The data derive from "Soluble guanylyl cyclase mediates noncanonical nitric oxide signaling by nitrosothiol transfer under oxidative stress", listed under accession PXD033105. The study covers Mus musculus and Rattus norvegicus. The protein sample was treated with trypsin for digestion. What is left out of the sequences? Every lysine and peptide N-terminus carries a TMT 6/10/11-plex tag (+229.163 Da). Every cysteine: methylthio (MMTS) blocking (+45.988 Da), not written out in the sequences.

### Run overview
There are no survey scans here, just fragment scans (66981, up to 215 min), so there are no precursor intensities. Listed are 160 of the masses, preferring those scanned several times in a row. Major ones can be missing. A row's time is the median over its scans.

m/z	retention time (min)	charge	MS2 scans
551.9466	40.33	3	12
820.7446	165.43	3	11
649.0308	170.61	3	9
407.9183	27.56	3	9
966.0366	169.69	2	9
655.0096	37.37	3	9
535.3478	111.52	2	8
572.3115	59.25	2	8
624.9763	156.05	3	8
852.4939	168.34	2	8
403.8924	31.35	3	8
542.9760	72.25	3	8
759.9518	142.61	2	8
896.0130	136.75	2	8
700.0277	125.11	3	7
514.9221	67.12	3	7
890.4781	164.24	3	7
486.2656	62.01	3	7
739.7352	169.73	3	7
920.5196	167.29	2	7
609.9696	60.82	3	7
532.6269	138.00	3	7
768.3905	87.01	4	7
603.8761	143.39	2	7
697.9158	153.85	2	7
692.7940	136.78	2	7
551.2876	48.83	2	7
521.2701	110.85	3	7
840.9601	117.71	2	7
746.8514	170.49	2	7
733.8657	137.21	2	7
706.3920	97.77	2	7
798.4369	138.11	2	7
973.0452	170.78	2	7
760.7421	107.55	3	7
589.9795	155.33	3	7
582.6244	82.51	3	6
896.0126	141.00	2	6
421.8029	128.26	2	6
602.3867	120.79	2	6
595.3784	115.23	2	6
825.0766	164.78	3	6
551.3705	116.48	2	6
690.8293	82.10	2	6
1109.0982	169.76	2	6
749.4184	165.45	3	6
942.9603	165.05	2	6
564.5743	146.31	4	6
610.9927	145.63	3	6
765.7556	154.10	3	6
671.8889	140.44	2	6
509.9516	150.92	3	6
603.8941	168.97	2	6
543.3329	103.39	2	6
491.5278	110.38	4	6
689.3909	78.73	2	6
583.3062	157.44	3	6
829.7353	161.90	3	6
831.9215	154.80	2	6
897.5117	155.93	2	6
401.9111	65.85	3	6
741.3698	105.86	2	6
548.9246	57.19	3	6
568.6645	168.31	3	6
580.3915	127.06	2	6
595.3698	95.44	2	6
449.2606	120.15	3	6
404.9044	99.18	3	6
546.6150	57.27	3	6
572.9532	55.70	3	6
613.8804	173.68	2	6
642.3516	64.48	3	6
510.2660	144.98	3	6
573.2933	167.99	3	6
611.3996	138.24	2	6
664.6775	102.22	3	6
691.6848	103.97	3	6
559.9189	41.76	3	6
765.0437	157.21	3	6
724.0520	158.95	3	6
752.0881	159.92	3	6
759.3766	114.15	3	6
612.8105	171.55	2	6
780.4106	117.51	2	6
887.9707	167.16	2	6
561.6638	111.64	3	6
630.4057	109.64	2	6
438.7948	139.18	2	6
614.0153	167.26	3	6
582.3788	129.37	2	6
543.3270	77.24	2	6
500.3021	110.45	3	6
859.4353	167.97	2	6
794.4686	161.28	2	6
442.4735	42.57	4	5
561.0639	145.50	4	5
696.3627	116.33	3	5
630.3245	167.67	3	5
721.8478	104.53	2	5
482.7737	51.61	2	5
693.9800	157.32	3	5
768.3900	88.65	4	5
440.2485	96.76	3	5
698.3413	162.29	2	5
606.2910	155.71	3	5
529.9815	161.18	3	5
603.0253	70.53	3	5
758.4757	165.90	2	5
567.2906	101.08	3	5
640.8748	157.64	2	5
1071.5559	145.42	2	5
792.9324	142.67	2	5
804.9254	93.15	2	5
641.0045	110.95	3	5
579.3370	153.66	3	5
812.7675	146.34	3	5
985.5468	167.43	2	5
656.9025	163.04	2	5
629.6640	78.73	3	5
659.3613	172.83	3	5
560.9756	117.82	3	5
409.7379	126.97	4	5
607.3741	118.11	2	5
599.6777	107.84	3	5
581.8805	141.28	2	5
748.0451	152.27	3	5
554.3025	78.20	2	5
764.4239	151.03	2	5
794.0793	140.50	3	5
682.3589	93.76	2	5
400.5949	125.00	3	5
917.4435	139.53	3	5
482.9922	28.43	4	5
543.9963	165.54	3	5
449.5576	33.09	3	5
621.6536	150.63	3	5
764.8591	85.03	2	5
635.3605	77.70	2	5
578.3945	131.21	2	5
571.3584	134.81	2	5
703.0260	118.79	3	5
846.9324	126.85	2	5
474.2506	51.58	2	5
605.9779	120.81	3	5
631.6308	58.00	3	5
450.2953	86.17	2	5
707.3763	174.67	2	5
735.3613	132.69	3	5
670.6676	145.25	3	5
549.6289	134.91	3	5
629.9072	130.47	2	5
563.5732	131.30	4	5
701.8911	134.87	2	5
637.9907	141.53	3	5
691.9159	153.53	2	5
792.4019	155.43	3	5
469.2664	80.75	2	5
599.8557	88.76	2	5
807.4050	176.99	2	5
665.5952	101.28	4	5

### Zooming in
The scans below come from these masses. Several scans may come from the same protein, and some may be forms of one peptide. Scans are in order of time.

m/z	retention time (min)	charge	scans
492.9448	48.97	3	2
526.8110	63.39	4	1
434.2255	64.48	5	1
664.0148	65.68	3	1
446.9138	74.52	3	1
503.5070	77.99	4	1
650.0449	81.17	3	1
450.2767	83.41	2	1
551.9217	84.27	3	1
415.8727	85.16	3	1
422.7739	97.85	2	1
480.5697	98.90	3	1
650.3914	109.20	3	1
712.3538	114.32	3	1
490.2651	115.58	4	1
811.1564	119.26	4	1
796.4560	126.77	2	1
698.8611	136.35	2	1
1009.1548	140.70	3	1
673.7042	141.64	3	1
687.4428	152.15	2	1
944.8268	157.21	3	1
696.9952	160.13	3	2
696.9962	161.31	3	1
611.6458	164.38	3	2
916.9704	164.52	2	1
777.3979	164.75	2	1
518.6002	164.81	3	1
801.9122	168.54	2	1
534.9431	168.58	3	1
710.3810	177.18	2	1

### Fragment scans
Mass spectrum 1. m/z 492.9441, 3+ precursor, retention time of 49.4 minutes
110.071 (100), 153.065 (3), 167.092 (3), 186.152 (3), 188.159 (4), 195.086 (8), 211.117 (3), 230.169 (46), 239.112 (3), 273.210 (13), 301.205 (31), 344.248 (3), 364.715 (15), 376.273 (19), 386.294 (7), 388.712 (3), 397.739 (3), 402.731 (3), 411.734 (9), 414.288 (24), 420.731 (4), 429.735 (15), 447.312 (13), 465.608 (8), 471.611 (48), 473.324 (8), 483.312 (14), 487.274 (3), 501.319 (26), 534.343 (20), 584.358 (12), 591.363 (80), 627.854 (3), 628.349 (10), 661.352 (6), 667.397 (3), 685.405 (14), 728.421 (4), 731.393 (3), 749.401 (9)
Hits:
1. ALSM[+15.9949]THGSAK (confident, 99%)
From: Sodium-dependent phosphate transporter 2 (Slc20a2, Q63488, Rattus norvegicus)
Ion assignments: 376.273 -> y1; 447.312 -> y2; 534.343 -> y3; 591.363 -> y4; 728.421 -> y5; 364.715 -> y5²⁺; 301.205 -> b1; 414.288 -> b2; 501.319 -> b3; 749.401 -> b5; 483.312 -> b3-H2O; 584.358 -> b4-CH4SO; 685.405 -> b5-CH4SO; 731.393 -> b5-H2O; 273.210 -> a1; 386.294 -> a2; 473.324 -> a3; 471.611 -> precursor-CH4SO³⁺; 487.274 -> precursor-NH3³⁺; 167.092 -> int(HG-CO); 195.086 -> int(HG); 211.117 -> int(TH-CO); 239.112 -> int(TH); 110.071 -> imm(H); 230.169 -> whole tag

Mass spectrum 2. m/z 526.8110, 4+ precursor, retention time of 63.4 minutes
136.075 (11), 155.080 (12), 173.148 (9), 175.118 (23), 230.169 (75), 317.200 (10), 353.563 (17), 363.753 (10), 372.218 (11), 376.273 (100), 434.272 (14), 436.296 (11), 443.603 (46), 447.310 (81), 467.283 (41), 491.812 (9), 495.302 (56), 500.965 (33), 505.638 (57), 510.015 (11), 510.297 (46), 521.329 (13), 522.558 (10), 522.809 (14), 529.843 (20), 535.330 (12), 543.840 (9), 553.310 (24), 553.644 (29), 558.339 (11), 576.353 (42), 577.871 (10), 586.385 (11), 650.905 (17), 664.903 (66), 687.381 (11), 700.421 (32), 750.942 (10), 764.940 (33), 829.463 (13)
Hits:
1. RKQQSLEAEEAK (confident, 99%)
From: Drebrin (Dbn1, Q07266, Rattus norvegicus)
Ion assignments: 376.273 -> y1; 447.310 -> y2; 576.353 -> y3; 436.296 -> b3²⁺; 543.840 -> b5²⁺; 664.903 -> b7²⁺; 443.603 -> b7³⁺; 700.421 -> b8²⁺; 467.283 -> b8³⁺; 764.940 -> b9²⁺; 510.297 -> b9³⁺; 829.463 -> b10²⁺; 553.310 -> b10³⁺; 558.339 -> y3-H2O; 687.381 -> y4-H2O; 363.753 -> b2-NH3²⁺; 491.812 -> b4-NH3²⁺; 535.330 -> b5-NH3²⁺; 522.558 -> precursor-NH3⁴⁺; 230.169 -> whole tag; 522.809 -> precursor-NH3⁴⁺ iso1; 553.644 -> b10³⁺ iso1

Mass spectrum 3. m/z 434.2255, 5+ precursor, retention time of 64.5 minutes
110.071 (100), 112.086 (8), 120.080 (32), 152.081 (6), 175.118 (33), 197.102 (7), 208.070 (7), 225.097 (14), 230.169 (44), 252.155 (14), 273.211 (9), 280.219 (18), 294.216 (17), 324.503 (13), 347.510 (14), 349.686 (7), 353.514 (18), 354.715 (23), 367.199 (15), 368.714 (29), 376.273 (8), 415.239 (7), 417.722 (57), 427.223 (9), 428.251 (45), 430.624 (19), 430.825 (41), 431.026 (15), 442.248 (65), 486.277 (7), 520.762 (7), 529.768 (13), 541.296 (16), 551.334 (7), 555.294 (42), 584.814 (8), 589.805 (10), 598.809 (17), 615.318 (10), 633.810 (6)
Hits:
1. KCFPESHTTEATRR (confident, 99%)
From: Bleomycin hydrolase (Blmh, P70645, Rattus norvegicus)
Ion assignments: 175.118 -> y1; 252.155 -> y4²⁺; 367.199 -> y6²⁺; 417.722 -> y7²⁺; 324.503 -> y8³⁺; 529.768 -> y9²⁺; 353.514 -> y9³⁺; 294.216 -> b1²⁺; 368.714 -> b2²⁺; 442.248 -> b3²⁺; 555.294 -> b5²⁺; 598.809 -> b6²⁺; 415.239 -> y3-NH3; 486.277 -> y4-NH3; 615.318 -> y5-NH3; 520.762 -> y9-H2O²⁺; 633.810 -> y11-H2O²⁺; 589.805 -> b6-H2O²⁺; 430.624 -> precursor-H2O⁵⁺; 430.825 -> precursor-NH3⁵⁺; 197.102 -> int(SH-CO); 225.097 -> int(SH); 110.071 -> imm(H); 112.086 -> imm(R-NH3); 120.080 -> imm(F); 230.169 -> whole tag; 431.026 -> precursor-NH3⁵⁺ iso1

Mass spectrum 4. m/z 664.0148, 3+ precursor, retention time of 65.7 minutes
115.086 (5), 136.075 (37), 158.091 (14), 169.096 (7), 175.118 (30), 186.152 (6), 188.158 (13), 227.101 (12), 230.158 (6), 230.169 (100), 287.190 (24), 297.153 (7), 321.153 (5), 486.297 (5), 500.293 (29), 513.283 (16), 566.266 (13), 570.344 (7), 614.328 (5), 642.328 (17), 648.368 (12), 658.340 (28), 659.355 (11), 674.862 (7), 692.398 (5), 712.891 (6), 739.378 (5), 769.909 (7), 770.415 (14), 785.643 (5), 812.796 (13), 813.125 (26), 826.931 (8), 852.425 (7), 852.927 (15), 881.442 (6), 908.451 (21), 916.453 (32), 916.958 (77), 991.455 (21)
Hits:
1. GPEEKPAQENNYR (confident, 99%)
From: Sodium-dependent phosphate transporter 2 (Slc20a2, Q63488, Rattus norvegicus)
Ion assignments: 175.118 -> y1; 566.266 -> y4; 991.455 -> y8; 674.862 -> y9²⁺; 739.378 -> y10²⁺; 852.425 -> y12²⁺; 287.190 -> b1; 513.283 -> b3; 642.328 -> b4; 500.293 -> b5²⁺; 648.368 -> b8²⁺; 712.891 -> b9²⁺; 769.909 -> b10²⁺; 826.931 -> b11²⁺; 908.451 -> b12²⁺; 158.091 -> y1-NH3; 321.153 -> y2-NH3; 614.328 -> a4; 658.340 -> precursor-NH3³⁺; 169.096 -> int(PA); 227.101 -> int(PE); 297.153 -> int(PAQ); 136.075 -> imm(Y); 230.169 -> whole tag; 770.415 -> b10²⁺ iso1

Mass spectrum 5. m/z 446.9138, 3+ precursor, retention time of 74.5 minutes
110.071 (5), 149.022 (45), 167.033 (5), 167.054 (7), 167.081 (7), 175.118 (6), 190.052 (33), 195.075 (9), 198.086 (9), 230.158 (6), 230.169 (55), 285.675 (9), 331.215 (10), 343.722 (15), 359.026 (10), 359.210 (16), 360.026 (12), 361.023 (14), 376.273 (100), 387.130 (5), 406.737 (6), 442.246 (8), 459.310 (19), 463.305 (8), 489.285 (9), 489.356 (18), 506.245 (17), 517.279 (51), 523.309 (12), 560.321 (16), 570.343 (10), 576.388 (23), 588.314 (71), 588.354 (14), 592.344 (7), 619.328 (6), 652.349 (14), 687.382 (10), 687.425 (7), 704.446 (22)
Hits:
1. TDAAVEM[+15.9949]K (confident, 99%)
From: Drebrin (Dbn1, Q07266, Rattus norvegicus)
Ion assignments: 376.273 -> y1; 523.309 -> y2; 652.349 -> y3; 331.215 -> b1; 517.279 -> b3; 588.314 -> b4; 687.382 -> b5; 459.310 -> y2-CH4SO; 588.354 -> y3-CH4SO; 489.285 -> a3; 560.321 -> a4; 230.169 -> whole tag

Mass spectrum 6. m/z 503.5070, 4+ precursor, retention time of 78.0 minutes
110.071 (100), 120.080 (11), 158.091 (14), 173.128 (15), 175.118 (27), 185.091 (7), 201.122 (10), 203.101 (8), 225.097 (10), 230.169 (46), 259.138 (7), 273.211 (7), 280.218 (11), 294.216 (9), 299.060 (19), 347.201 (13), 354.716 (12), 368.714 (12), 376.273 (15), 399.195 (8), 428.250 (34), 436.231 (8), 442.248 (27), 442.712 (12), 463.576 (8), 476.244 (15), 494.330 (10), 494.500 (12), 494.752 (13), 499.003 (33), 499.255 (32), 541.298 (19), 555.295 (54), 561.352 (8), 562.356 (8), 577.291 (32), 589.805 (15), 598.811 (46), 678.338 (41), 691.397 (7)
Compared with scan 3, the neutral mass is about 156.09 Da lighter. Shared peaks include scan 3's b1²⁺, b2²⁺, b3²⁺, b5²⁺, b6²⁺ and y1.
Hits:
1. KCFPESHTTEATR (confident, 99%)
From: Bleomycin hydrolase (Blmh, P70645, Rattus norvegicus)
Ion assignments: 175.118 -> y1; 347.201 -> y3; 476.244 -> y4; 577.291 -> y5; 678.338 -> y6; 294.216 -> b1²⁺; 368.714 -> b2²⁺; 442.248 -> b3²⁺; 555.295 -> b5²⁺; 598.811 -> b6²⁺; 158.091 -> y1-NH3; 259.138 -> y2-NH3; 399.195 -> y7-H2O²⁺; 442.712 -> y8-H2O²⁺; 589.805 -> b6-H2O²⁺; 499.003 -> precursor-H2O⁴⁺; 499.255 -> precursor-NH3⁴⁺; 185.091 -> int(TT-H2O); 203.101 -> int(TT); 225.097 -> int(SH); 110.071 -> imm(H); 120.080 -> imm(F); 230.169 -> whole tag

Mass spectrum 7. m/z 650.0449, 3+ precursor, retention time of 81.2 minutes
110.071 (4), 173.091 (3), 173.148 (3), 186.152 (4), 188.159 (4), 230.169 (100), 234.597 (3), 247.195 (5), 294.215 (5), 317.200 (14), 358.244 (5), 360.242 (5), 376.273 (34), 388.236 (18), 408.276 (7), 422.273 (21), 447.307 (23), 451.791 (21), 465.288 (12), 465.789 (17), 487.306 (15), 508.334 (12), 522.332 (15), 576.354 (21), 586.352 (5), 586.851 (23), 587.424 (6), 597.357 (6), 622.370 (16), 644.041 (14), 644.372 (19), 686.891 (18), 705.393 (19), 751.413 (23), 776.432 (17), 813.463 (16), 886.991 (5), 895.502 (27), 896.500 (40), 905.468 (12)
Against scan 2, the neutral mass is about 156.10 Da lighter. The peaks in common include scan 2's y1, y2 and y3. Shifted by that mass, divided by the ion's charge: scan 2's b3²⁺ to 358.244 (b2²⁺ here), b5²⁺ to 465.789 (b4²⁺ here), b7²⁺ to 586.851 (b6²⁺ here), b8²⁺ to 622.370 (b7²⁺ here), b9²⁺ to 686.891 (b8²⁺ here).
Hits:
1. KQQSLEAEEAK (confident, 99%)
From: Drebrin (Dbn1, Q07266, Rattus norvegicus)
Ion assignments: 376.273 -> y1; 447.307 -> y2; 576.354 -> y3; 705.393 -> y4; 776.432 -> y5; 905.468 -> y6; 587.424 -> b1; 294.215 -> b1²⁺; 358.244 -> b2²⁺; 422.273 -> b3²⁺; 465.789 -> b4²⁺; 522.332 -> b5²⁺; 586.851 -> b6²⁺; 622.370 -> b7²⁺; 686.891 -> b8²⁺; 751.413 -> b9²⁺; 644.041 -> precursor-H2O³⁺; 644.372 -> precursor-NH3³⁺; 230.169 -> whole tag

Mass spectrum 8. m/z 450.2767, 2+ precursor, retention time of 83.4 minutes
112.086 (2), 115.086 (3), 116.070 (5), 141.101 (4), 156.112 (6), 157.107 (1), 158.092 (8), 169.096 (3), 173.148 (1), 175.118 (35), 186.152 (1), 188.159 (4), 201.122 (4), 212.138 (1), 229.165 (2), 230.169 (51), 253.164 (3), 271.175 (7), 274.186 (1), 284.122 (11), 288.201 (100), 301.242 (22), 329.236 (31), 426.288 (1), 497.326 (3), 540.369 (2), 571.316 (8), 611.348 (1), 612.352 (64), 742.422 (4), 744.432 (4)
Hits: no reliable match

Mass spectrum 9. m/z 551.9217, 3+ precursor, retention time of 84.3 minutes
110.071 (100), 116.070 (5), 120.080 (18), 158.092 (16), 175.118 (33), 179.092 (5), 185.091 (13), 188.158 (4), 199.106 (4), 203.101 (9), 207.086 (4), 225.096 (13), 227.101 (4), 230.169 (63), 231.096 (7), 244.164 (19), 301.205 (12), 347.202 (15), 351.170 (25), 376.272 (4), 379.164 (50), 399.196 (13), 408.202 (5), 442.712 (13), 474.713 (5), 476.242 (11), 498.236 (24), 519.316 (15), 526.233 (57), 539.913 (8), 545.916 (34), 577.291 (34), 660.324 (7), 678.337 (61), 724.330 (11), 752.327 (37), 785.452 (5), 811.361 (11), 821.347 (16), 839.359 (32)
Compared with scan 6, this peptide measures about 357.26 Da lighter. The peaks in common include scan 6's y1, y3, y4, y5 and y6.
Hits:
1. CFPESHTTEATR (confident, 99%)
From: Bleomycin hydrolase (Blmh, P70645, Rattus norvegicus)
Ion assignments: 175.118 -> y1; 347.202 -> y3; 476.242 -> y4; 577.291 -> y5; 678.337 -> y6; 408.202 -> y7²⁺; 379.164 -> b1; 526.233 -> b2; 752.327 -> b4; 839.359 -> b5; 158.092 -> y1-NH3; 660.324 -> y6-H2O; 399.196 -> y7-H2O²⁺; 442.712 -> y8-H2O²⁺; 821.347 -> b5-H2O; 351.170 -> a1; 498.236 -> a2; 724.330 -> a4; 811.361 -> a5; 545.916 -> precursor-H2O³⁺; 185.091 -> int(TT-H2O); 199.106 -> int(PE-CO); 203.101 -> int(TT); 207.086 -> int(SH-H2O); 225.096 -> int(SH); 227.101 -> int(PE); 231.096 -> int(TE); 110.071 -> imm(H); 120.080 -> imm(F); 230.169 -> whole tag

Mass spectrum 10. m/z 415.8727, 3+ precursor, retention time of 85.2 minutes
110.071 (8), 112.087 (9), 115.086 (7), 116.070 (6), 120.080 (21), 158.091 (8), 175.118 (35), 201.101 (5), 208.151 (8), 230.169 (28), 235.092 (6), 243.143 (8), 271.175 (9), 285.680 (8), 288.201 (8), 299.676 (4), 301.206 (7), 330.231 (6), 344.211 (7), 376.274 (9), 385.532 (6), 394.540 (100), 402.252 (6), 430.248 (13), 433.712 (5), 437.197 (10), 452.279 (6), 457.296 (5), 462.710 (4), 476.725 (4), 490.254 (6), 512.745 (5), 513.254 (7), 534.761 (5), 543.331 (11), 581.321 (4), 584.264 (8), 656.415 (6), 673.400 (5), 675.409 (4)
Hits:
1. M[+15.9949]REFCIR (confident, 98%)
From: Bleomycin hydrolase (Blmh, P70645, Rattus norvegicus)
Ion assignments: 175.118 -> y1; 288.201 -> y2; 437.197 -> y3; 584.264 -> y4; 158.091 -> y1-NH3; 271.175 -> y2-NH3; 394.540 -> precursor-CH4SO³⁺; 112.087 -> imm(R-NH3); 120.080 -> imm(F); 230.169 -> whole tag

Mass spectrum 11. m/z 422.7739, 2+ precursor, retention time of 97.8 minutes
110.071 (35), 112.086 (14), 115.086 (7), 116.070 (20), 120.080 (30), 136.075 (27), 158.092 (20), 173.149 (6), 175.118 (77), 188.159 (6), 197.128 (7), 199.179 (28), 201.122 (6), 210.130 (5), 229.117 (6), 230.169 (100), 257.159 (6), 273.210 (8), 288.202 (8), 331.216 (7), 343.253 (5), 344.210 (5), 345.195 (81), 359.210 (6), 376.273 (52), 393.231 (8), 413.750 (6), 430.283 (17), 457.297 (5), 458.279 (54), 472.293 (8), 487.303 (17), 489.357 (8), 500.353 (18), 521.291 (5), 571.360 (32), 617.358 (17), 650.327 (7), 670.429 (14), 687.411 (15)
Hits: no confident match

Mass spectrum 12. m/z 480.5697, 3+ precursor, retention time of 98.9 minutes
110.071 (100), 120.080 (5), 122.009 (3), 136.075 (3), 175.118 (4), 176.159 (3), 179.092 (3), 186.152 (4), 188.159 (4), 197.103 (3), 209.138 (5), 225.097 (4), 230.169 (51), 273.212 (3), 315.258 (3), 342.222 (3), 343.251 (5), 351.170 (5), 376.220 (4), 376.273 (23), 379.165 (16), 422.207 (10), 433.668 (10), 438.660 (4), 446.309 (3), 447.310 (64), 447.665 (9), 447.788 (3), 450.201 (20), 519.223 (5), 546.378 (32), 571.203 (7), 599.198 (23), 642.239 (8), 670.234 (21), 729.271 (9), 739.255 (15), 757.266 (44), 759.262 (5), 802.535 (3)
Hits:
1. CACASHVAK (confident, 99%)
From: Drebrin (Dbn1, Q07266, Rattus norvegicus)
Ion assignments: 376.273 -> y1; 447.310 -> y2; 546.378 -> y3; 342.222 -> y4²⁺; 379.165 -> b1; 450.201 -> b2; 599.198 -> b3; 670.234 -> b4; 757.266 -> b5; 447.665 -> b6²⁺; 739.255 -> b5-H2O; 438.660 -> b6-H2O²⁺; 351.170 -> a1; 422.207 -> a2; 571.203 -> a3; 642.239 -> a4; 729.271 -> a5; 197.103 -> int(SH-CO); 225.097 -> int(SH); 110.071 -> imm(H); 230.169 -> whole tag

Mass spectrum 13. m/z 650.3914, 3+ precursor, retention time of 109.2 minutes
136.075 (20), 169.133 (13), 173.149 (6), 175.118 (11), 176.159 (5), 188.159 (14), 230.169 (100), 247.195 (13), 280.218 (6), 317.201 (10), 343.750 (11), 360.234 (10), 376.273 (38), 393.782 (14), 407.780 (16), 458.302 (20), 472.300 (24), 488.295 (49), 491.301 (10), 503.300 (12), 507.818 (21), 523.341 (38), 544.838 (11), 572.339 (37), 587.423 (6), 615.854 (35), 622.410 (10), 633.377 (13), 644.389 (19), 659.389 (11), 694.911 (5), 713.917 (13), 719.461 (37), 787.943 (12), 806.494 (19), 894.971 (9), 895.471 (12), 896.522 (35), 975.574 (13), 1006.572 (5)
Hits:
1. KVQEAESPVFK (confident, 99%)
From: Sodium-dependent phosphate transporter 2 (Slc20a2, Q63488, Rattus norvegicus)
Ion assignments: 376.273 -> y1; 523.341 -> y2; 622.410 -> y3; 719.461 -> y4; 360.234 -> y4²⁺; 806.494 -> y5; 1006.572 -> y7; 587.423 -> b1; 343.750 -> b2²⁺; 407.780 -> b3²⁺; 472.300 -> b4²⁺; 507.818 -> b5²⁺; 572.339 -> b6²⁺; 615.854 -> b7²⁺; 713.917 -> b9²⁺; 644.389 -> precursor-H2O³⁺; 230.169 -> whole tag

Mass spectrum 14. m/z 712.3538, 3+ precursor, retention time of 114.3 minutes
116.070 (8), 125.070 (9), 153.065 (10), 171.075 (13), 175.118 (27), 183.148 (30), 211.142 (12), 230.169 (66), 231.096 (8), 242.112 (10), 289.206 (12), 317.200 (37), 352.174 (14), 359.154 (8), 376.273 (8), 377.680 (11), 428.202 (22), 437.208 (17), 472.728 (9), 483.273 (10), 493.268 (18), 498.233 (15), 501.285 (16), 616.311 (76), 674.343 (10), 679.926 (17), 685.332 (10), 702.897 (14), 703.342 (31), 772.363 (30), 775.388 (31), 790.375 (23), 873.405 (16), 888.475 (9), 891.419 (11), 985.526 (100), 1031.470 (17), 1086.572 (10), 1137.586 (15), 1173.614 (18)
Hits:
1. SPSDSSTASTPITEQIER (confident, 99%)
From: Drebrin (Dbn1, Q07266, Rattus norvegicus)
Ion assignments: 175.118 -> y1; 674.343 -> y5; 775.388 -> y6; 888.475 -> y7; 985.526 -> y8; 493.268 -> y8²⁺; 1086.572 -> y9; 1173.614 -> y10; 317.200 -> b1; 501.285 -> b3; 616.311 -> b4; 703.342 -> b5; 790.375 -> b6; 891.419 -> b7; 483.273 -> b3-H2O; 685.332 -> b5-H2O; 772.363 -> b6-H2O; 873.405 -> b7-H2O; 1031.470 -> b9-H2O; 289.206 -> a1; 183.148 -> int(PI-CO); 211.142 -> int(PI); 231.096 -> int(TE); 359.154 -> int(TEQ); 230.169 -> whole tag

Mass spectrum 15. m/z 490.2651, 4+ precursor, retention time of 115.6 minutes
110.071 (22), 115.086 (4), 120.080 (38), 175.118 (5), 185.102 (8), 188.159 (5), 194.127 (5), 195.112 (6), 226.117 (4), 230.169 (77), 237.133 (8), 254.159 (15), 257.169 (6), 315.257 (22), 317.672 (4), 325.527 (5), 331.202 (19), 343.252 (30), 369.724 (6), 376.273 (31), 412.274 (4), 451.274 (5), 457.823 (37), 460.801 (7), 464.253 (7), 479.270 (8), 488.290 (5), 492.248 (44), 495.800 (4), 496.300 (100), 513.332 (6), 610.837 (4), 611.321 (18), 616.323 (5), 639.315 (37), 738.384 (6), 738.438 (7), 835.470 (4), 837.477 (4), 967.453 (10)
Hits:
1. ICFVNDPRPQHK (confident, 99%)
From: Bleomycin hydrolase (Blmh, P70645, Rattus norvegicus)
Ion assignments: 376.273 -> y1; 513.332 -> y2; 257.169 -> y2²⁺; 738.438 -> y4; 369.724 -> y4²⁺; 496.300 -> y6²⁺; 331.202 -> y6³⁺; 610.837 -> y8²⁺; 343.252 -> b1; 492.248 -> b2; 639.315 -> b3; 738.384 -> b4; 967.453 -> b6; 315.257 -> a1; 464.253 -> a2; 611.321 -> a3; 226.117 -> int(PQ); 254.159 -> int(PR); 479.270 -> int(PRPQ); 616.323 -> int(PRPQH); 110.071 -> imm(H); 120.080 -> imm(F); 230.169 -> whole tag

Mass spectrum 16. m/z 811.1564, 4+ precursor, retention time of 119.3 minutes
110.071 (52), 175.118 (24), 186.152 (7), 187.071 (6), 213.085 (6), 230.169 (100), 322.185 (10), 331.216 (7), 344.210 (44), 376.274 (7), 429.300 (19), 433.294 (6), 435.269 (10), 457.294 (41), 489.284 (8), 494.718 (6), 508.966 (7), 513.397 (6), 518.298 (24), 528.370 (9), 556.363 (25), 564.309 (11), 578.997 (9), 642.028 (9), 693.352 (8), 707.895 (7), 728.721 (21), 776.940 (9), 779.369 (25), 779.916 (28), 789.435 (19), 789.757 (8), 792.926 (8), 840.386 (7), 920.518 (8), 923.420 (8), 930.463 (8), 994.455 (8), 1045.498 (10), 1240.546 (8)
Hits:
1. NLVHSGATKGEISSTQDAM[+15.9949]M[+15.9949]EEIFR (confident, 99%)
From: Bleomycin hydrolase (Blmh, P70645, Rattus norvegicus)
Ion assignments: 175.118 -> y1; 322.185 -> y2; 435.269 -> y3; 564.309 -> y4; 693.352 -> y5; 840.386 -> y6; 344.210 -> b1; 457.294 -> b2; 556.363 -> b3; 776.940 -> b11²⁺; 518.298 -> b11³⁺; 920.518 -> b14²⁺; 728.721 -> b17³⁺; 923.420 -> y7-CH4SO; 994.455 -> y8-CH4SO; 429.300 -> a2; 528.370 -> a3; 187.071 -> int(GE); 110.071 -> imm(H); 230.169 -> whole tag

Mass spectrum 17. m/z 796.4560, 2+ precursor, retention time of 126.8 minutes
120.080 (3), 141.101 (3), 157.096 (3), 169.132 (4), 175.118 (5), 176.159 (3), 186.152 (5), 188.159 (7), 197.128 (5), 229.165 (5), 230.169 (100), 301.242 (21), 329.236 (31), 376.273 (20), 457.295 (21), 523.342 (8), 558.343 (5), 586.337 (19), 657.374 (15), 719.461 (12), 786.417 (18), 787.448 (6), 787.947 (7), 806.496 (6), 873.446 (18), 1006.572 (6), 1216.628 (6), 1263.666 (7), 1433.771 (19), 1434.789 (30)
Against scan 13, the neutral mass is about 357.25 Da lighter. Shared peaks include scan 13's y1, y2, y4, y5 and y7.
Hits:
1. VQEAESPVFK (confident, 99%)
From: Sodium-dependent phosphate transporter 2 (Slc20a2, Q63488, Rattus norvegicus)
Ion assignments: 376.273 -> y1; 523.342 -> y2; 719.461 -> y4; 806.496 -> y5; 1006.572 -> y7; 1263.666 -> y9; 329.236 -> b1; 457.295 -> b2; 586.337 -> b3; 657.374 -> b4; 786.417 -> b5; 873.446 -> b6; 1216.628 -> b9; 301.242 -> a1; 558.343 -> a3; 787.448 -> precursor-H2O²⁺; 787.947 -> precursor-NH3²⁺; 169.132 -> int(PV-CO); 197.128 -> int(PV); 120.080 -> imm(F); 230.169 -> whole tag

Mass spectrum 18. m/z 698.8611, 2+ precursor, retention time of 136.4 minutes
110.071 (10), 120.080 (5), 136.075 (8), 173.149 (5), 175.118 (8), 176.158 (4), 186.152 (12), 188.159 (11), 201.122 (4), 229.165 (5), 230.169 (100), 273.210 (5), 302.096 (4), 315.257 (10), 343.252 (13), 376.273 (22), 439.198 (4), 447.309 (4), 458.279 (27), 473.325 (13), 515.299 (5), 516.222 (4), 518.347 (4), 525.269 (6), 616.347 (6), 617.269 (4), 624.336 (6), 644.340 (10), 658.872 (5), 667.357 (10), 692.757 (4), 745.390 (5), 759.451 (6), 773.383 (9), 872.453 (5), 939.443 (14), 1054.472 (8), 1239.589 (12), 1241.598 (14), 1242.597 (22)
Hits:
1. LDGEEVCK (confident, 99%)
From: Drebrin (Dbn1, Q07266, Rattus norvegicus)
Ion assignments: 376.273 -> y1; 525.269 -> y2; 624.336 -> y3; 939.443 -> y6; 1054.472 -> y7; 343.252 -> b1; 458.279 -> b2; 515.299 -> b3; 644.340 -> b4; 773.383 -> b5; 872.453 -> b6; 315.257 -> a1; 616.347 -> a4; 745.390 -> a5; 302.096 -> int(DGE); 230.169 -> whole tag

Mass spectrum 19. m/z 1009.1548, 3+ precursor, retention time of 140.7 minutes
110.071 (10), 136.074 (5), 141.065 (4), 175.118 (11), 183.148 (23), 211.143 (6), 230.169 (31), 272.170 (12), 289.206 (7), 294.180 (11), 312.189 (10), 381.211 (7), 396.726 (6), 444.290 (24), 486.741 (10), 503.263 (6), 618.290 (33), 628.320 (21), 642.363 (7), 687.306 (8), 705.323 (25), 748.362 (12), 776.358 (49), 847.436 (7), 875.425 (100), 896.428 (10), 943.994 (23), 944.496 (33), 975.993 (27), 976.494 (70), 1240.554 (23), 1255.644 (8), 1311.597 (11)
Hits:
1. ASDDSAVPLTSLAGEAAGASEGTSAGNHPR (fairly confident, 90%)
From: Sodium-dependent phosphate transporter 2 (Slc20a2, Q63488, Rattus norvegicus)
Ion assignments: 175.118 -> y1; 272.170 -> y2; 896.428 -> y9; 1240.554 -> y13; 1311.597 -> y14; 503.263 -> b3; 618.290 -> b4; 705.323 -> b5; 776.358 -> b6; 875.425 -> b7; 687.306 -> b5-H2O; 748.362 -> a6; 847.436 -> a7; 183.148 -> int(PL-CO); 211.143 -> int(PL); 294.180 -> int(PLT-H2O); 312.189 -> int(PLT); 110.071 -> imm(H); 230.169 -> whole tag

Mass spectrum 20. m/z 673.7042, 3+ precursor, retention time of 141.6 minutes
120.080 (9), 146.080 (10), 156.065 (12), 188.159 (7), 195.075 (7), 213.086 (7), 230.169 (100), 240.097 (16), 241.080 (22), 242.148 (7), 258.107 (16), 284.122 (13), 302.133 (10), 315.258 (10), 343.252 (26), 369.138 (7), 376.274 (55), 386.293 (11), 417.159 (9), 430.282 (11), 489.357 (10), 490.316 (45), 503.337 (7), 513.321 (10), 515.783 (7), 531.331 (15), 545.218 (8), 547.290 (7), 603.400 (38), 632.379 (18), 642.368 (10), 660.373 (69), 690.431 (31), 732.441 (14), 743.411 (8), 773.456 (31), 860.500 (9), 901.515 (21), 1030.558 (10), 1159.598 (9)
Hits:
1. LSTELQEEQELNK (confident, 99%)
From: BRCA1-associated protein (Brap, Q99MP8, Mus musculus)
Ion assignments: 376.274 -> y1; 490.316 -> y2; 603.400 -> y3; 732.441 -> y4; 860.500 -> y5; 343.252 -> b1; 430.282 -> b2; 531.331 -> b3; 660.373 -> b4; 773.456 -> b5; 901.515 -> b6; 1030.558 -> b7; 1159.598 -> b8; 513.321 -> b3-H2O; 642.368 -> b4-H2O; 315.258 -> a1; 503.337 -> a3; 632.379 -> a4; 240.097 -> int(QE-H2O); 242.148 -> int(LQ); 258.107 -> int(QE); 230.169 -> whole tag

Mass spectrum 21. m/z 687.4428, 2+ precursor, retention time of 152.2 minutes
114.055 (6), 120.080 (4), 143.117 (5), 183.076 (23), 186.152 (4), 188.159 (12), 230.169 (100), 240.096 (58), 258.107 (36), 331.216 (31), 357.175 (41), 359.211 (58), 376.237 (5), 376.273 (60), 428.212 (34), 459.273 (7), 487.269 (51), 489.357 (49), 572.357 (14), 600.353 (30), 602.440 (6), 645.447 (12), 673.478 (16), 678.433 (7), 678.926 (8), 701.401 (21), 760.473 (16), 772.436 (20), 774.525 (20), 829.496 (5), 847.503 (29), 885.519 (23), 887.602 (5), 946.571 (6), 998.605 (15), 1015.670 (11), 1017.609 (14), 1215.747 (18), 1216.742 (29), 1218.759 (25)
Hits:
1. EQLTAILK (fairly confident, 90%)
From: Matrix remodeling associated 7 (Mxra7, A0A8I6GB26, Rattus norvegicus)
Ion assignments: 376.273 -> y1; 489.357 -> y2; 602.440 -> y3; 673.478 -> y4; 774.525 -> y5; 887.602 -> y6; 1015.670 -> y7; 359.211 -> b1; 487.269 -> b2; 600.353 -> b3; 701.401 -> b4; 772.436 -> b5; 885.519 -> b6; 998.605 -> b7; 331.216 -> a1; 459.273 -> a2; 572.357 -> a3; 678.433 -> precursor-H2O²⁺; 678.926 -> precursor-NH3²⁺; 230.169 -> whole tag

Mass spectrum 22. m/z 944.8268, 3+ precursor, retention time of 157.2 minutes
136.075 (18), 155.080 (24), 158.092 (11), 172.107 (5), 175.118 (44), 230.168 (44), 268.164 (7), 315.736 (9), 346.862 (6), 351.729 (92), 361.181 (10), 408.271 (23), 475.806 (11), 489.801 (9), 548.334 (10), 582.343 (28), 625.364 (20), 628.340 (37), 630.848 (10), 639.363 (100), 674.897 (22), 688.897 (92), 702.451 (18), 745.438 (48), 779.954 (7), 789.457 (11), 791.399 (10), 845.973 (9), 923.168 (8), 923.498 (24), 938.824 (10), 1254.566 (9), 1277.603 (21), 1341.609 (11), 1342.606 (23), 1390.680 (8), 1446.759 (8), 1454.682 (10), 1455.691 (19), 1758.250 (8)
Hits: no confident match

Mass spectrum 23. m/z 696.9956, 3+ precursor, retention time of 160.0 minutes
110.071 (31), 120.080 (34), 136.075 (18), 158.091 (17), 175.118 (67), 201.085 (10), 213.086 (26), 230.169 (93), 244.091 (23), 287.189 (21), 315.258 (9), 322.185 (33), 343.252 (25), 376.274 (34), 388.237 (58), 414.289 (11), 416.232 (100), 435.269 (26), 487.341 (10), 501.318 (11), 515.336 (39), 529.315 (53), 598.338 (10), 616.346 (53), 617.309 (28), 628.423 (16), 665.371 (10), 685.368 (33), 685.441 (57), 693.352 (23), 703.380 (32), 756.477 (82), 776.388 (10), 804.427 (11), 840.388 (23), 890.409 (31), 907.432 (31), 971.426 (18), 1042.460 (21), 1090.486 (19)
Compared with scan 16, the neutral mass is about 1152.63 Da lighter. Recurring here: that scan's y1, y2, y3, y5 and y6.
Hits:
1. GEISSTQDAMM[+15.9949]EEIFR (fairly confident, 95%)
From: Bleomycin hydrolase (Blmh, P70645, Rattus norvegicus)
Ion assignments: 175.118 -> y1; 322.185 -> y2; 435.269 -> y3; 693.352 -> y5; 840.388 -> y6; 971.426 -> y7; 1042.460 -> y8; 287.189 -> b1; 416.232 -> b2; 529.315 -> b3; 616.346 -> b4; 703.380 -> b5; 804.427 -> b6; 158.091 -> y1-NH3; 776.388 -> y6-CH4SO; 907.432 -> y7-CH4SO; 598.338 -> b4-H2O; 685.368 -> b5-H2O; 388.237 -> a2; 501.318 -> a3; 244.091 -> int(QD); 120.080 -> imm(F); 230.169 -> whole tag
Looks chimeric with: LATLGALEAEGTDGHTFR (3+, m/z 696.70): 414.289 -> b2; 515.336 -> b3; 617.309 -> y5; 628.423 -> b4; 685.441 -> b5; 756.477 -> b6; 890.409 -> y8; 1090.486 -> y10

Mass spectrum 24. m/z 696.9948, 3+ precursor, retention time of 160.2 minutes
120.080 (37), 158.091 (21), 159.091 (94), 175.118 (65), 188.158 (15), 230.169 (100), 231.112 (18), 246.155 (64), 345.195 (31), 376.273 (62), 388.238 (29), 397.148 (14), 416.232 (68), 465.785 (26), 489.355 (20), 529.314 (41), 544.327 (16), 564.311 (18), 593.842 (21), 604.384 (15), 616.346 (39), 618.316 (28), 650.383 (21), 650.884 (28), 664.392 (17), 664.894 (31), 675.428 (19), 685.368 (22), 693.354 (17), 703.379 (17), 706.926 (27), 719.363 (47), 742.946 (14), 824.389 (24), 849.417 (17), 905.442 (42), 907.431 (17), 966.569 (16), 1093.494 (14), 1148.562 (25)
Same precursor as scan 23 and at about the same time. A modification may sit on another residue here, which would move the fragments between the two sites. Recurring here: that scan's b2, b3, b4, b5, y1 and y5.
Hits:
1. GEISSTQDAM[+15.9949]MEEIFR (fairly confident, 95%)
From: Bleomycin hydrolase (Blmh, P70645, Rattus norvegicus)
Ion assignments: 175.118 -> y1; 564.311 -> y4; 693.354 -> y5; 824.389 -> y6; 416.232 -> b2; 529.314 -> b3; 616.346 -> b4; 703.379 -> b5; 158.091 -> y1-NH3; 907.431 -> y7-CH4SO; 1093.494 -> y9-CH4SO; 685.368 -> b5-H2O; 388.238 -> a2; 120.080 -> imm(F); 230.169 -> whole tag

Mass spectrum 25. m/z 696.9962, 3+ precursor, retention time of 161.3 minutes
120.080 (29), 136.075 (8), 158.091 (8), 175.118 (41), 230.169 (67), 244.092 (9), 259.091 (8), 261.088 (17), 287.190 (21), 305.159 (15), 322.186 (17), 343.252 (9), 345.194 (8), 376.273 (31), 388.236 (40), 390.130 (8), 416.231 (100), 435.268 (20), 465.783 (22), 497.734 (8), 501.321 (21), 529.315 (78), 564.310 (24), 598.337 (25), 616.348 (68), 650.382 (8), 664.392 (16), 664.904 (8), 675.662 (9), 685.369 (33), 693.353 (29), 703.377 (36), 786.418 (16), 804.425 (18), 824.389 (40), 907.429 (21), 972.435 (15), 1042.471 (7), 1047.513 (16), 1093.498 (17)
Same precursor as scan 23. A modification may sit on another residue here, which would move the fragments between the two sites. Recurring here: scan 23's b4, b5, b6, y1, y2, y3, y5 and y8.
Hits:
1. GEISSTQDAM[+15.9949]MEEIFR (fairly confident, 95%)
From: Bleomycin hydrolase (Blmh, P70645, Rattus norvegicus)
Ion assignments: 175.118 -> y1; 322.186 -> y2; 435.268 -> y3; 564.310 -> y4; 693.353 -> y5; 824.389 -> y6; 1042.471 -> y8; 287.190 -> b1; 416.231 -> b2; 529.315 -> b3; 616.348 -> b4; 703.377 -> b5; 804.425 -> b6; 1047.513 -> b8; 158.091 -> y1-NH3; 305.159 -> y2-NH3; 907.429 -> y7-CH4SO; 1093.498 -> y9-CH4SO; 598.337 -> b4-H2O; 685.369 -> b5-H2O; 786.418 -> b6-H2O; 388.236 -> a2; 501.321 -> a3; 675.662 -> precursor-CH4SO³⁺; 244.092 -> int(QD); 259.091 -> int(EE); 261.088 -> int(ME); 390.130 -> int(MEE); 120.080 -> imm(F); 230.169 -> whole tag

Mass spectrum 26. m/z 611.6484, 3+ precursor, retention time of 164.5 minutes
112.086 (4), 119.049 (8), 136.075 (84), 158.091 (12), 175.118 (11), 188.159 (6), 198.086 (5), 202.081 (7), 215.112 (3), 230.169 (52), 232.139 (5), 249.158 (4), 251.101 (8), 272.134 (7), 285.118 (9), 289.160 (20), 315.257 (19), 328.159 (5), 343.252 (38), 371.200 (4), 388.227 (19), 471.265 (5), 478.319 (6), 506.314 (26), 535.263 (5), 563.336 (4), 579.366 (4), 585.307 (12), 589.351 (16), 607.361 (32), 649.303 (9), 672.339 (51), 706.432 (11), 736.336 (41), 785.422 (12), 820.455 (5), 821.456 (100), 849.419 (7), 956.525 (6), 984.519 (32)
Hits:
1. LYTVDYLSNM[+15.9949]VGGR (confident, 99%)
From: Bleomycin hydrolase (Blmh, P70645, Rattus norvegicus)
Ion assignments: 175.118 -> y1; 232.139 -> y2; 289.160 -> y3; 388.227 -> y4; 535.263 -> y5; 649.303 -> y6; 736.336 -> y7; 849.419 -> y8; 343.252 -> b1; 506.314 -> b2; 607.361 -> b3; 706.432 -> b4; 821.456 -> b5; 984.519 -> b6; 158.091 -> y1-NH3; 215.112 -> y2-NH3; 272.134 -> y3-NH3; 371.200 -> y4-NH3; 471.265 -> y5-CH4SO; 585.307 -> y6-CH4SO; 672.339 -> y7-CH4SO; 785.422 -> y8-CH4SO; 589.351 -> b3-H2O; 315.257 -> a1; 478.319 -> a2; 579.366 -> a3; 956.525 -> a6; 202.081 -> int(SN); 112.086 -> imm(R-NH3); 136.075 -> imm(Y); 230.169 -> whole tag

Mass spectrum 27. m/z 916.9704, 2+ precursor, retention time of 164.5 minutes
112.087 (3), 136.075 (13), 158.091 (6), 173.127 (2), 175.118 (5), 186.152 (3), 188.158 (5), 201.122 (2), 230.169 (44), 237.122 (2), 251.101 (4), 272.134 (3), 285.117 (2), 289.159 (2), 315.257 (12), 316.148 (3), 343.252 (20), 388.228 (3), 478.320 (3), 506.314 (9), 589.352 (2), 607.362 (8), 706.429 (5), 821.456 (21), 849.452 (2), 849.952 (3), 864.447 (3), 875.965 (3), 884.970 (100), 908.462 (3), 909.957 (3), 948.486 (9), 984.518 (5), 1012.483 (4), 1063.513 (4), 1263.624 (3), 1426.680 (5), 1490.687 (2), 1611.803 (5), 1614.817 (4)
Same neutral mass as scan 26, in a different charge state and at about the same time. Recurring here: scan 26's b2, b3, b4, b5, b6, y1, y3 and y4.
Hits:
1. LYTVDYLSNM[+15.9949]VGGR (confident, 99%)
From: Bleomycin hydrolase (Blmh, P70645, Rattus norvegicus)
Ion assignments: 175.118 -> y1; 289.159 -> y3; 388.228 -> y4; 1012.483 -> y9; 1490.687 -> y13; 343.252 -> b1; 506.314 -> b2; 607.362 -> b3; 706.429 -> b4; 821.456 -> b5; 984.518 -> b6; 158.091 -> y1-NH3; 272.134 -> y3-NH3; 948.486 -> y9-CH4SO; 1063.513 -> y10-CH4SO; 1263.624 -> y12-CH4SO; 1426.680 -> y13-CH4SO; 589.352 -> b3-H2O; 315.257 -> a1; 478.320 -> a2; 884.970 -> precursor-CH4SO²⁺; 908.462 -> precursor-NH3²⁺; 316.148 -> int(TVD); 112.087 -> imm(R-NH3); 136.075 -> imm(Y); 230.169 -> whole tag

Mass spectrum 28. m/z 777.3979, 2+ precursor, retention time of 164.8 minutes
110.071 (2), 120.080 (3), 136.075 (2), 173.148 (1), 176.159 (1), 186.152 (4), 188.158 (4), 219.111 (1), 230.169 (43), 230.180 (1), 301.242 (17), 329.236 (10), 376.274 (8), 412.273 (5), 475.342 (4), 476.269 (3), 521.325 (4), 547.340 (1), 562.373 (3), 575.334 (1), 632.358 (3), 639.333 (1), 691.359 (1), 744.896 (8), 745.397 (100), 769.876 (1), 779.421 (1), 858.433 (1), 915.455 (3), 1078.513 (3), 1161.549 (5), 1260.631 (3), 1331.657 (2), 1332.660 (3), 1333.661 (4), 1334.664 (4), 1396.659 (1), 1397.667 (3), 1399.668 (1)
Hits:
1. VM[+15.9949]YGFCSVK (confident, 99%)
From: Drebrin (Dbn1, Q07266, Rattus norvegicus)
Ion assignments: 376.274 -> y1; 475.342 -> y2; 562.373 -> y3; 858.433 -> y5; 915.455 -> y6; 1078.513 -> y7; 329.236 -> b1; 476.269 -> b2; 639.333 -> b3; 1161.549 -> y8-CH4SO; 412.273 -> b2-CH4SO; 575.334 -> b3-CH4SO; 632.358 -> b4-CH4SO; 779.421 -> b5-CH4SO; 301.242 -> a1; 745.397 -> precursor-CH4SO²⁺; 120.080 -> imm(F); 136.075 -> imm(Y); 230.169 -> whole tag

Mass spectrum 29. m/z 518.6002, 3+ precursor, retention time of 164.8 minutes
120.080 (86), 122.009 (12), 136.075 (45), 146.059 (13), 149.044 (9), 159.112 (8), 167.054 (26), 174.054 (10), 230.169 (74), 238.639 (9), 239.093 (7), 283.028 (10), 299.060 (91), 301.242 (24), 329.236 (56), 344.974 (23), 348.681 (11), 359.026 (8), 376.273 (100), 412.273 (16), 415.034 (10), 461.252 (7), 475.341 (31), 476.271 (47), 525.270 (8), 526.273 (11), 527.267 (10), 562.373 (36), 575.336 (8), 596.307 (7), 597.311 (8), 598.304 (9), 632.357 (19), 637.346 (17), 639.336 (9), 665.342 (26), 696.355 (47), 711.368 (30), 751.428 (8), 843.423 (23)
The same neutral mass as scan 28, in a different charge state and at about the same time. The peaks in common include scan 28's b1, b2, b3, y1, y2 and y3.
Hits:
1. VM[+15.9949]YGFCSVK (confident, 99%)
From: Drebrin (Dbn1, Q07266, Rattus norvegicus)
Ion assignments: 376.273 -> y1; 475.341 -> y2; 562.373 -> y3; 711.368 -> y4; 329.236 -> b1; 476.271 -> b2; 639.336 -> b3; 696.355 -> b4; 843.423 -> b5; 412.273 -> b2-CH4SO; 575.336 -> b3-CH4SO; 632.357 -> b4-CH4SO; 301.242 -> a1; 120.080 -> imm(F); 136.075 -> imm(Y); 230.169 -> whole tag

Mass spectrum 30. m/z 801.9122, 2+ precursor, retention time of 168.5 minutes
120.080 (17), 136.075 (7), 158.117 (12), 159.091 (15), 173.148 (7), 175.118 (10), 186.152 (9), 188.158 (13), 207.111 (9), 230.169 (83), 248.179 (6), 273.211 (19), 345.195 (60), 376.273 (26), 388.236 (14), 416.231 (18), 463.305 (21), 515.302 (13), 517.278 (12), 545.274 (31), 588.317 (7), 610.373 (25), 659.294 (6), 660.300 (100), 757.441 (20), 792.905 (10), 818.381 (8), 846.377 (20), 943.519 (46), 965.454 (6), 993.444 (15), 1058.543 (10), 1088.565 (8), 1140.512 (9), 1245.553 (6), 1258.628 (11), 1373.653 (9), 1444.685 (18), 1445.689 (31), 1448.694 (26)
Hits:
1. DAEDWFFSK (confident, 99%)
From: Keratin, type I cytoskeletal 17 (KRT17, Q04695, Homo sapiens) (or a close relative), a common contaminant
Ion assignments: 376.273 -> y1; 463.305 -> y2; 610.373 -> y3; 757.441 -> y4; 943.519 -> y5; 1058.543 -> y6; 1258.628 -> y8; 345.195 -> b1; 416.231 -> b2; 545.274 -> b3; 660.300 -> b4; 846.377 -> b5; 993.444 -> b6; 1140.512 -> b7; 388.236 -> a2; 517.278 -> a3; 818.381 -> a5; 965.454 -> a6; 792.905 -> precursor-H2O²⁺; 120.080 -> imm(F); 159.091 -> imm(W); 230.169 -> whole tag

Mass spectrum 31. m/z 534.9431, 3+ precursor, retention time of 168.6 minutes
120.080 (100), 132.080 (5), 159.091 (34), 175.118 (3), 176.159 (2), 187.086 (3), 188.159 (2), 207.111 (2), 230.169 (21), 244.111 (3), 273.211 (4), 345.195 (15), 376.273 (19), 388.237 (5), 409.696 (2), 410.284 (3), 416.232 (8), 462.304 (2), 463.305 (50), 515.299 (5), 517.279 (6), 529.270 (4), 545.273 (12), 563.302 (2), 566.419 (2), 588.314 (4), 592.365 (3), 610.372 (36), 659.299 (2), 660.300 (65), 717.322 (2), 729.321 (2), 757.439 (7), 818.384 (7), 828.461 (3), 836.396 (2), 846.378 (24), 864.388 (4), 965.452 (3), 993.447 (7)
The same neutral mass as scan 30, in a different charge state and at about the same time. The peaks in common include that scan's b3, b4, b5, b6, y1, y2, y3 and y4.
Hits:
1. DAEDWFFSK (confident, 99%)
From: Keratin, type I cytoskeletal 17 (KRT17, Q04695, Homo sapiens) (or a close relative), a common contaminant
Ion assignments: 376.273 -> y1; 463.305 -> y2; 610.372 -> y3; 757.439 -> y4; 345.195 -> b1; 416.232 -> b2; 545.273 -> b3; 660.300 -> b4; 846.378 -> b5; 993.447 -> b6; 592.365 -> y3-H2O; 388.237 -> a2; 517.279 -> a3; 818.384 -> a5; 965.452 -> a6; 529.270 -> precursor-NH3³⁺; 120.080 -> imm(F); 159.091 -> imm(W); 230.169 -> whole tag

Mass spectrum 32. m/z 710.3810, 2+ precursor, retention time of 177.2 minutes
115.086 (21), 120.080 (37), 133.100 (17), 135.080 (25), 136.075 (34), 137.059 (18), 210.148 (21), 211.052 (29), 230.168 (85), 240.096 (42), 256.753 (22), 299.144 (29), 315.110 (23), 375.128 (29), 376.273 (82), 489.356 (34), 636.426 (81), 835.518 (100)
Hits:
1. EM[+15.9949]DYFIK (tentative, 45%)
From: Meckelin (Tmem67, P0C152, Rattus norvegicus), if the peptide is right
Ion assignments: 376.273 -> y1; 489.356 -> y2; 636.426 -> y3; 120.080 -> imm(F); 136.075 -> imm(Y); 230.168 -> whole tag

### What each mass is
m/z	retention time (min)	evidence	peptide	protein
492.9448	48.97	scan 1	ALSM[+15.9949]THGSAK	Slc20a2
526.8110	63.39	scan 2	RKQQSLEAEEAK	Dbn1
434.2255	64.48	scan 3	KCFPESHTTEATRR	Blmh
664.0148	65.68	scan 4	GPEEKPAQENNYR	Slc20a2
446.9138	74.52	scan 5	TDAAVEM[+15.9949]K	Dbn1
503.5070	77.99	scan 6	KCFPESHTTEATR	Blmh
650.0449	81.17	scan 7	KQQSLEAEEAK	Dbn1
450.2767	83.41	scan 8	unknown	-
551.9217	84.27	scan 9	CFPESHTTEATR	Blmh
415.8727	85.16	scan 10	M[+15.9949]REFCIR	Blmh
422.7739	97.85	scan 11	unknown	-
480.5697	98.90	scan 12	CACASHVAK	Dbn1
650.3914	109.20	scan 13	KVQEAESPVFK	Slc20a2
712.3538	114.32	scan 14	SPSDSSTASTPITEQIER	Dbn1
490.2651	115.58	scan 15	ICFVNDPRPQHK	Blmh
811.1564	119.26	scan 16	NLVHSGATKGEISSTQDAM[+15.9949]M[+15.9949]EEIFR	Blmh
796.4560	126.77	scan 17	VQEAESPVFK	Slc20a2
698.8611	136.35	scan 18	LDGEEVCK	Dbn1
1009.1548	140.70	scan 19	ASDDSAVPLTSLAGEAAGASEGTSAGNHPR	Slc20a2
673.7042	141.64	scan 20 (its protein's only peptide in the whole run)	LSTELQEEQELNK	Brap (rests on one peptide)
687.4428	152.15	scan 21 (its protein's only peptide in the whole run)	EQLTAILK	Mxra7 (rests on one peptide)
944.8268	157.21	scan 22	unknown	-
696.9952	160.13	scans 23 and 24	GEISSTQDAMM[+15.9949]EEIFR	Blmh
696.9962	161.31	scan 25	GEISSTQDAM[+15.9949]MEEIFR	Blmh
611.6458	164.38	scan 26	LYTVDYLSNM[+15.9949]VGGR	Blmh
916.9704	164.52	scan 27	LYTVDYLSNM[+15.9949]VGGR	Blmh
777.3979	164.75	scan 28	VM[+15.9949]YGFCSVK	Dbn1
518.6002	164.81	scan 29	VM[+15.9949]YGFCSVK	Dbn1
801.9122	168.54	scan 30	DAEDWFFSK	KRT17 of Homo sapiens (or a close relative), a contaminant
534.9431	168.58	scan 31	DAEDWFFSK	KRT17 of Homo sapiens (or a close relative), a contaminant
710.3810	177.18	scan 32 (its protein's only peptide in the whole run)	EM[+15.9949]DYFIK (only a guess)	Tmem67, if the peptide is right (rests on one peptide)

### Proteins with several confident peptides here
- Scans 1, 4, 13, 17 and 19: 5 peptides of Sodium-dependent phosphate transporter 2 (Slc20a2, Q63488, Rattus norvegicus). These scans cover residues 262-272, 279-308, 314-323 and 366-378 of its 656 residues.
- Scans 2, 5, 7, 12, 14, 18, 28 and 29: 7 peptides of Drebrin (Dbn1, Q07266, Rattus norvegicus). These scans cover residues 63-71, 96-104, 166-173, 237-248, 383-400 and 430-437 of its 707 residues.
- Scans 3, 6, 9, 10, 15, 16, 23, 24, 25, 26 and 27: 8 peptides of Bleomycin hydrolase (Blmh, P70645, Rattus norvegicus). These scans cover residues 163-176, 185-191, 194-218, 268-279 and 283-296 of its 454 residues.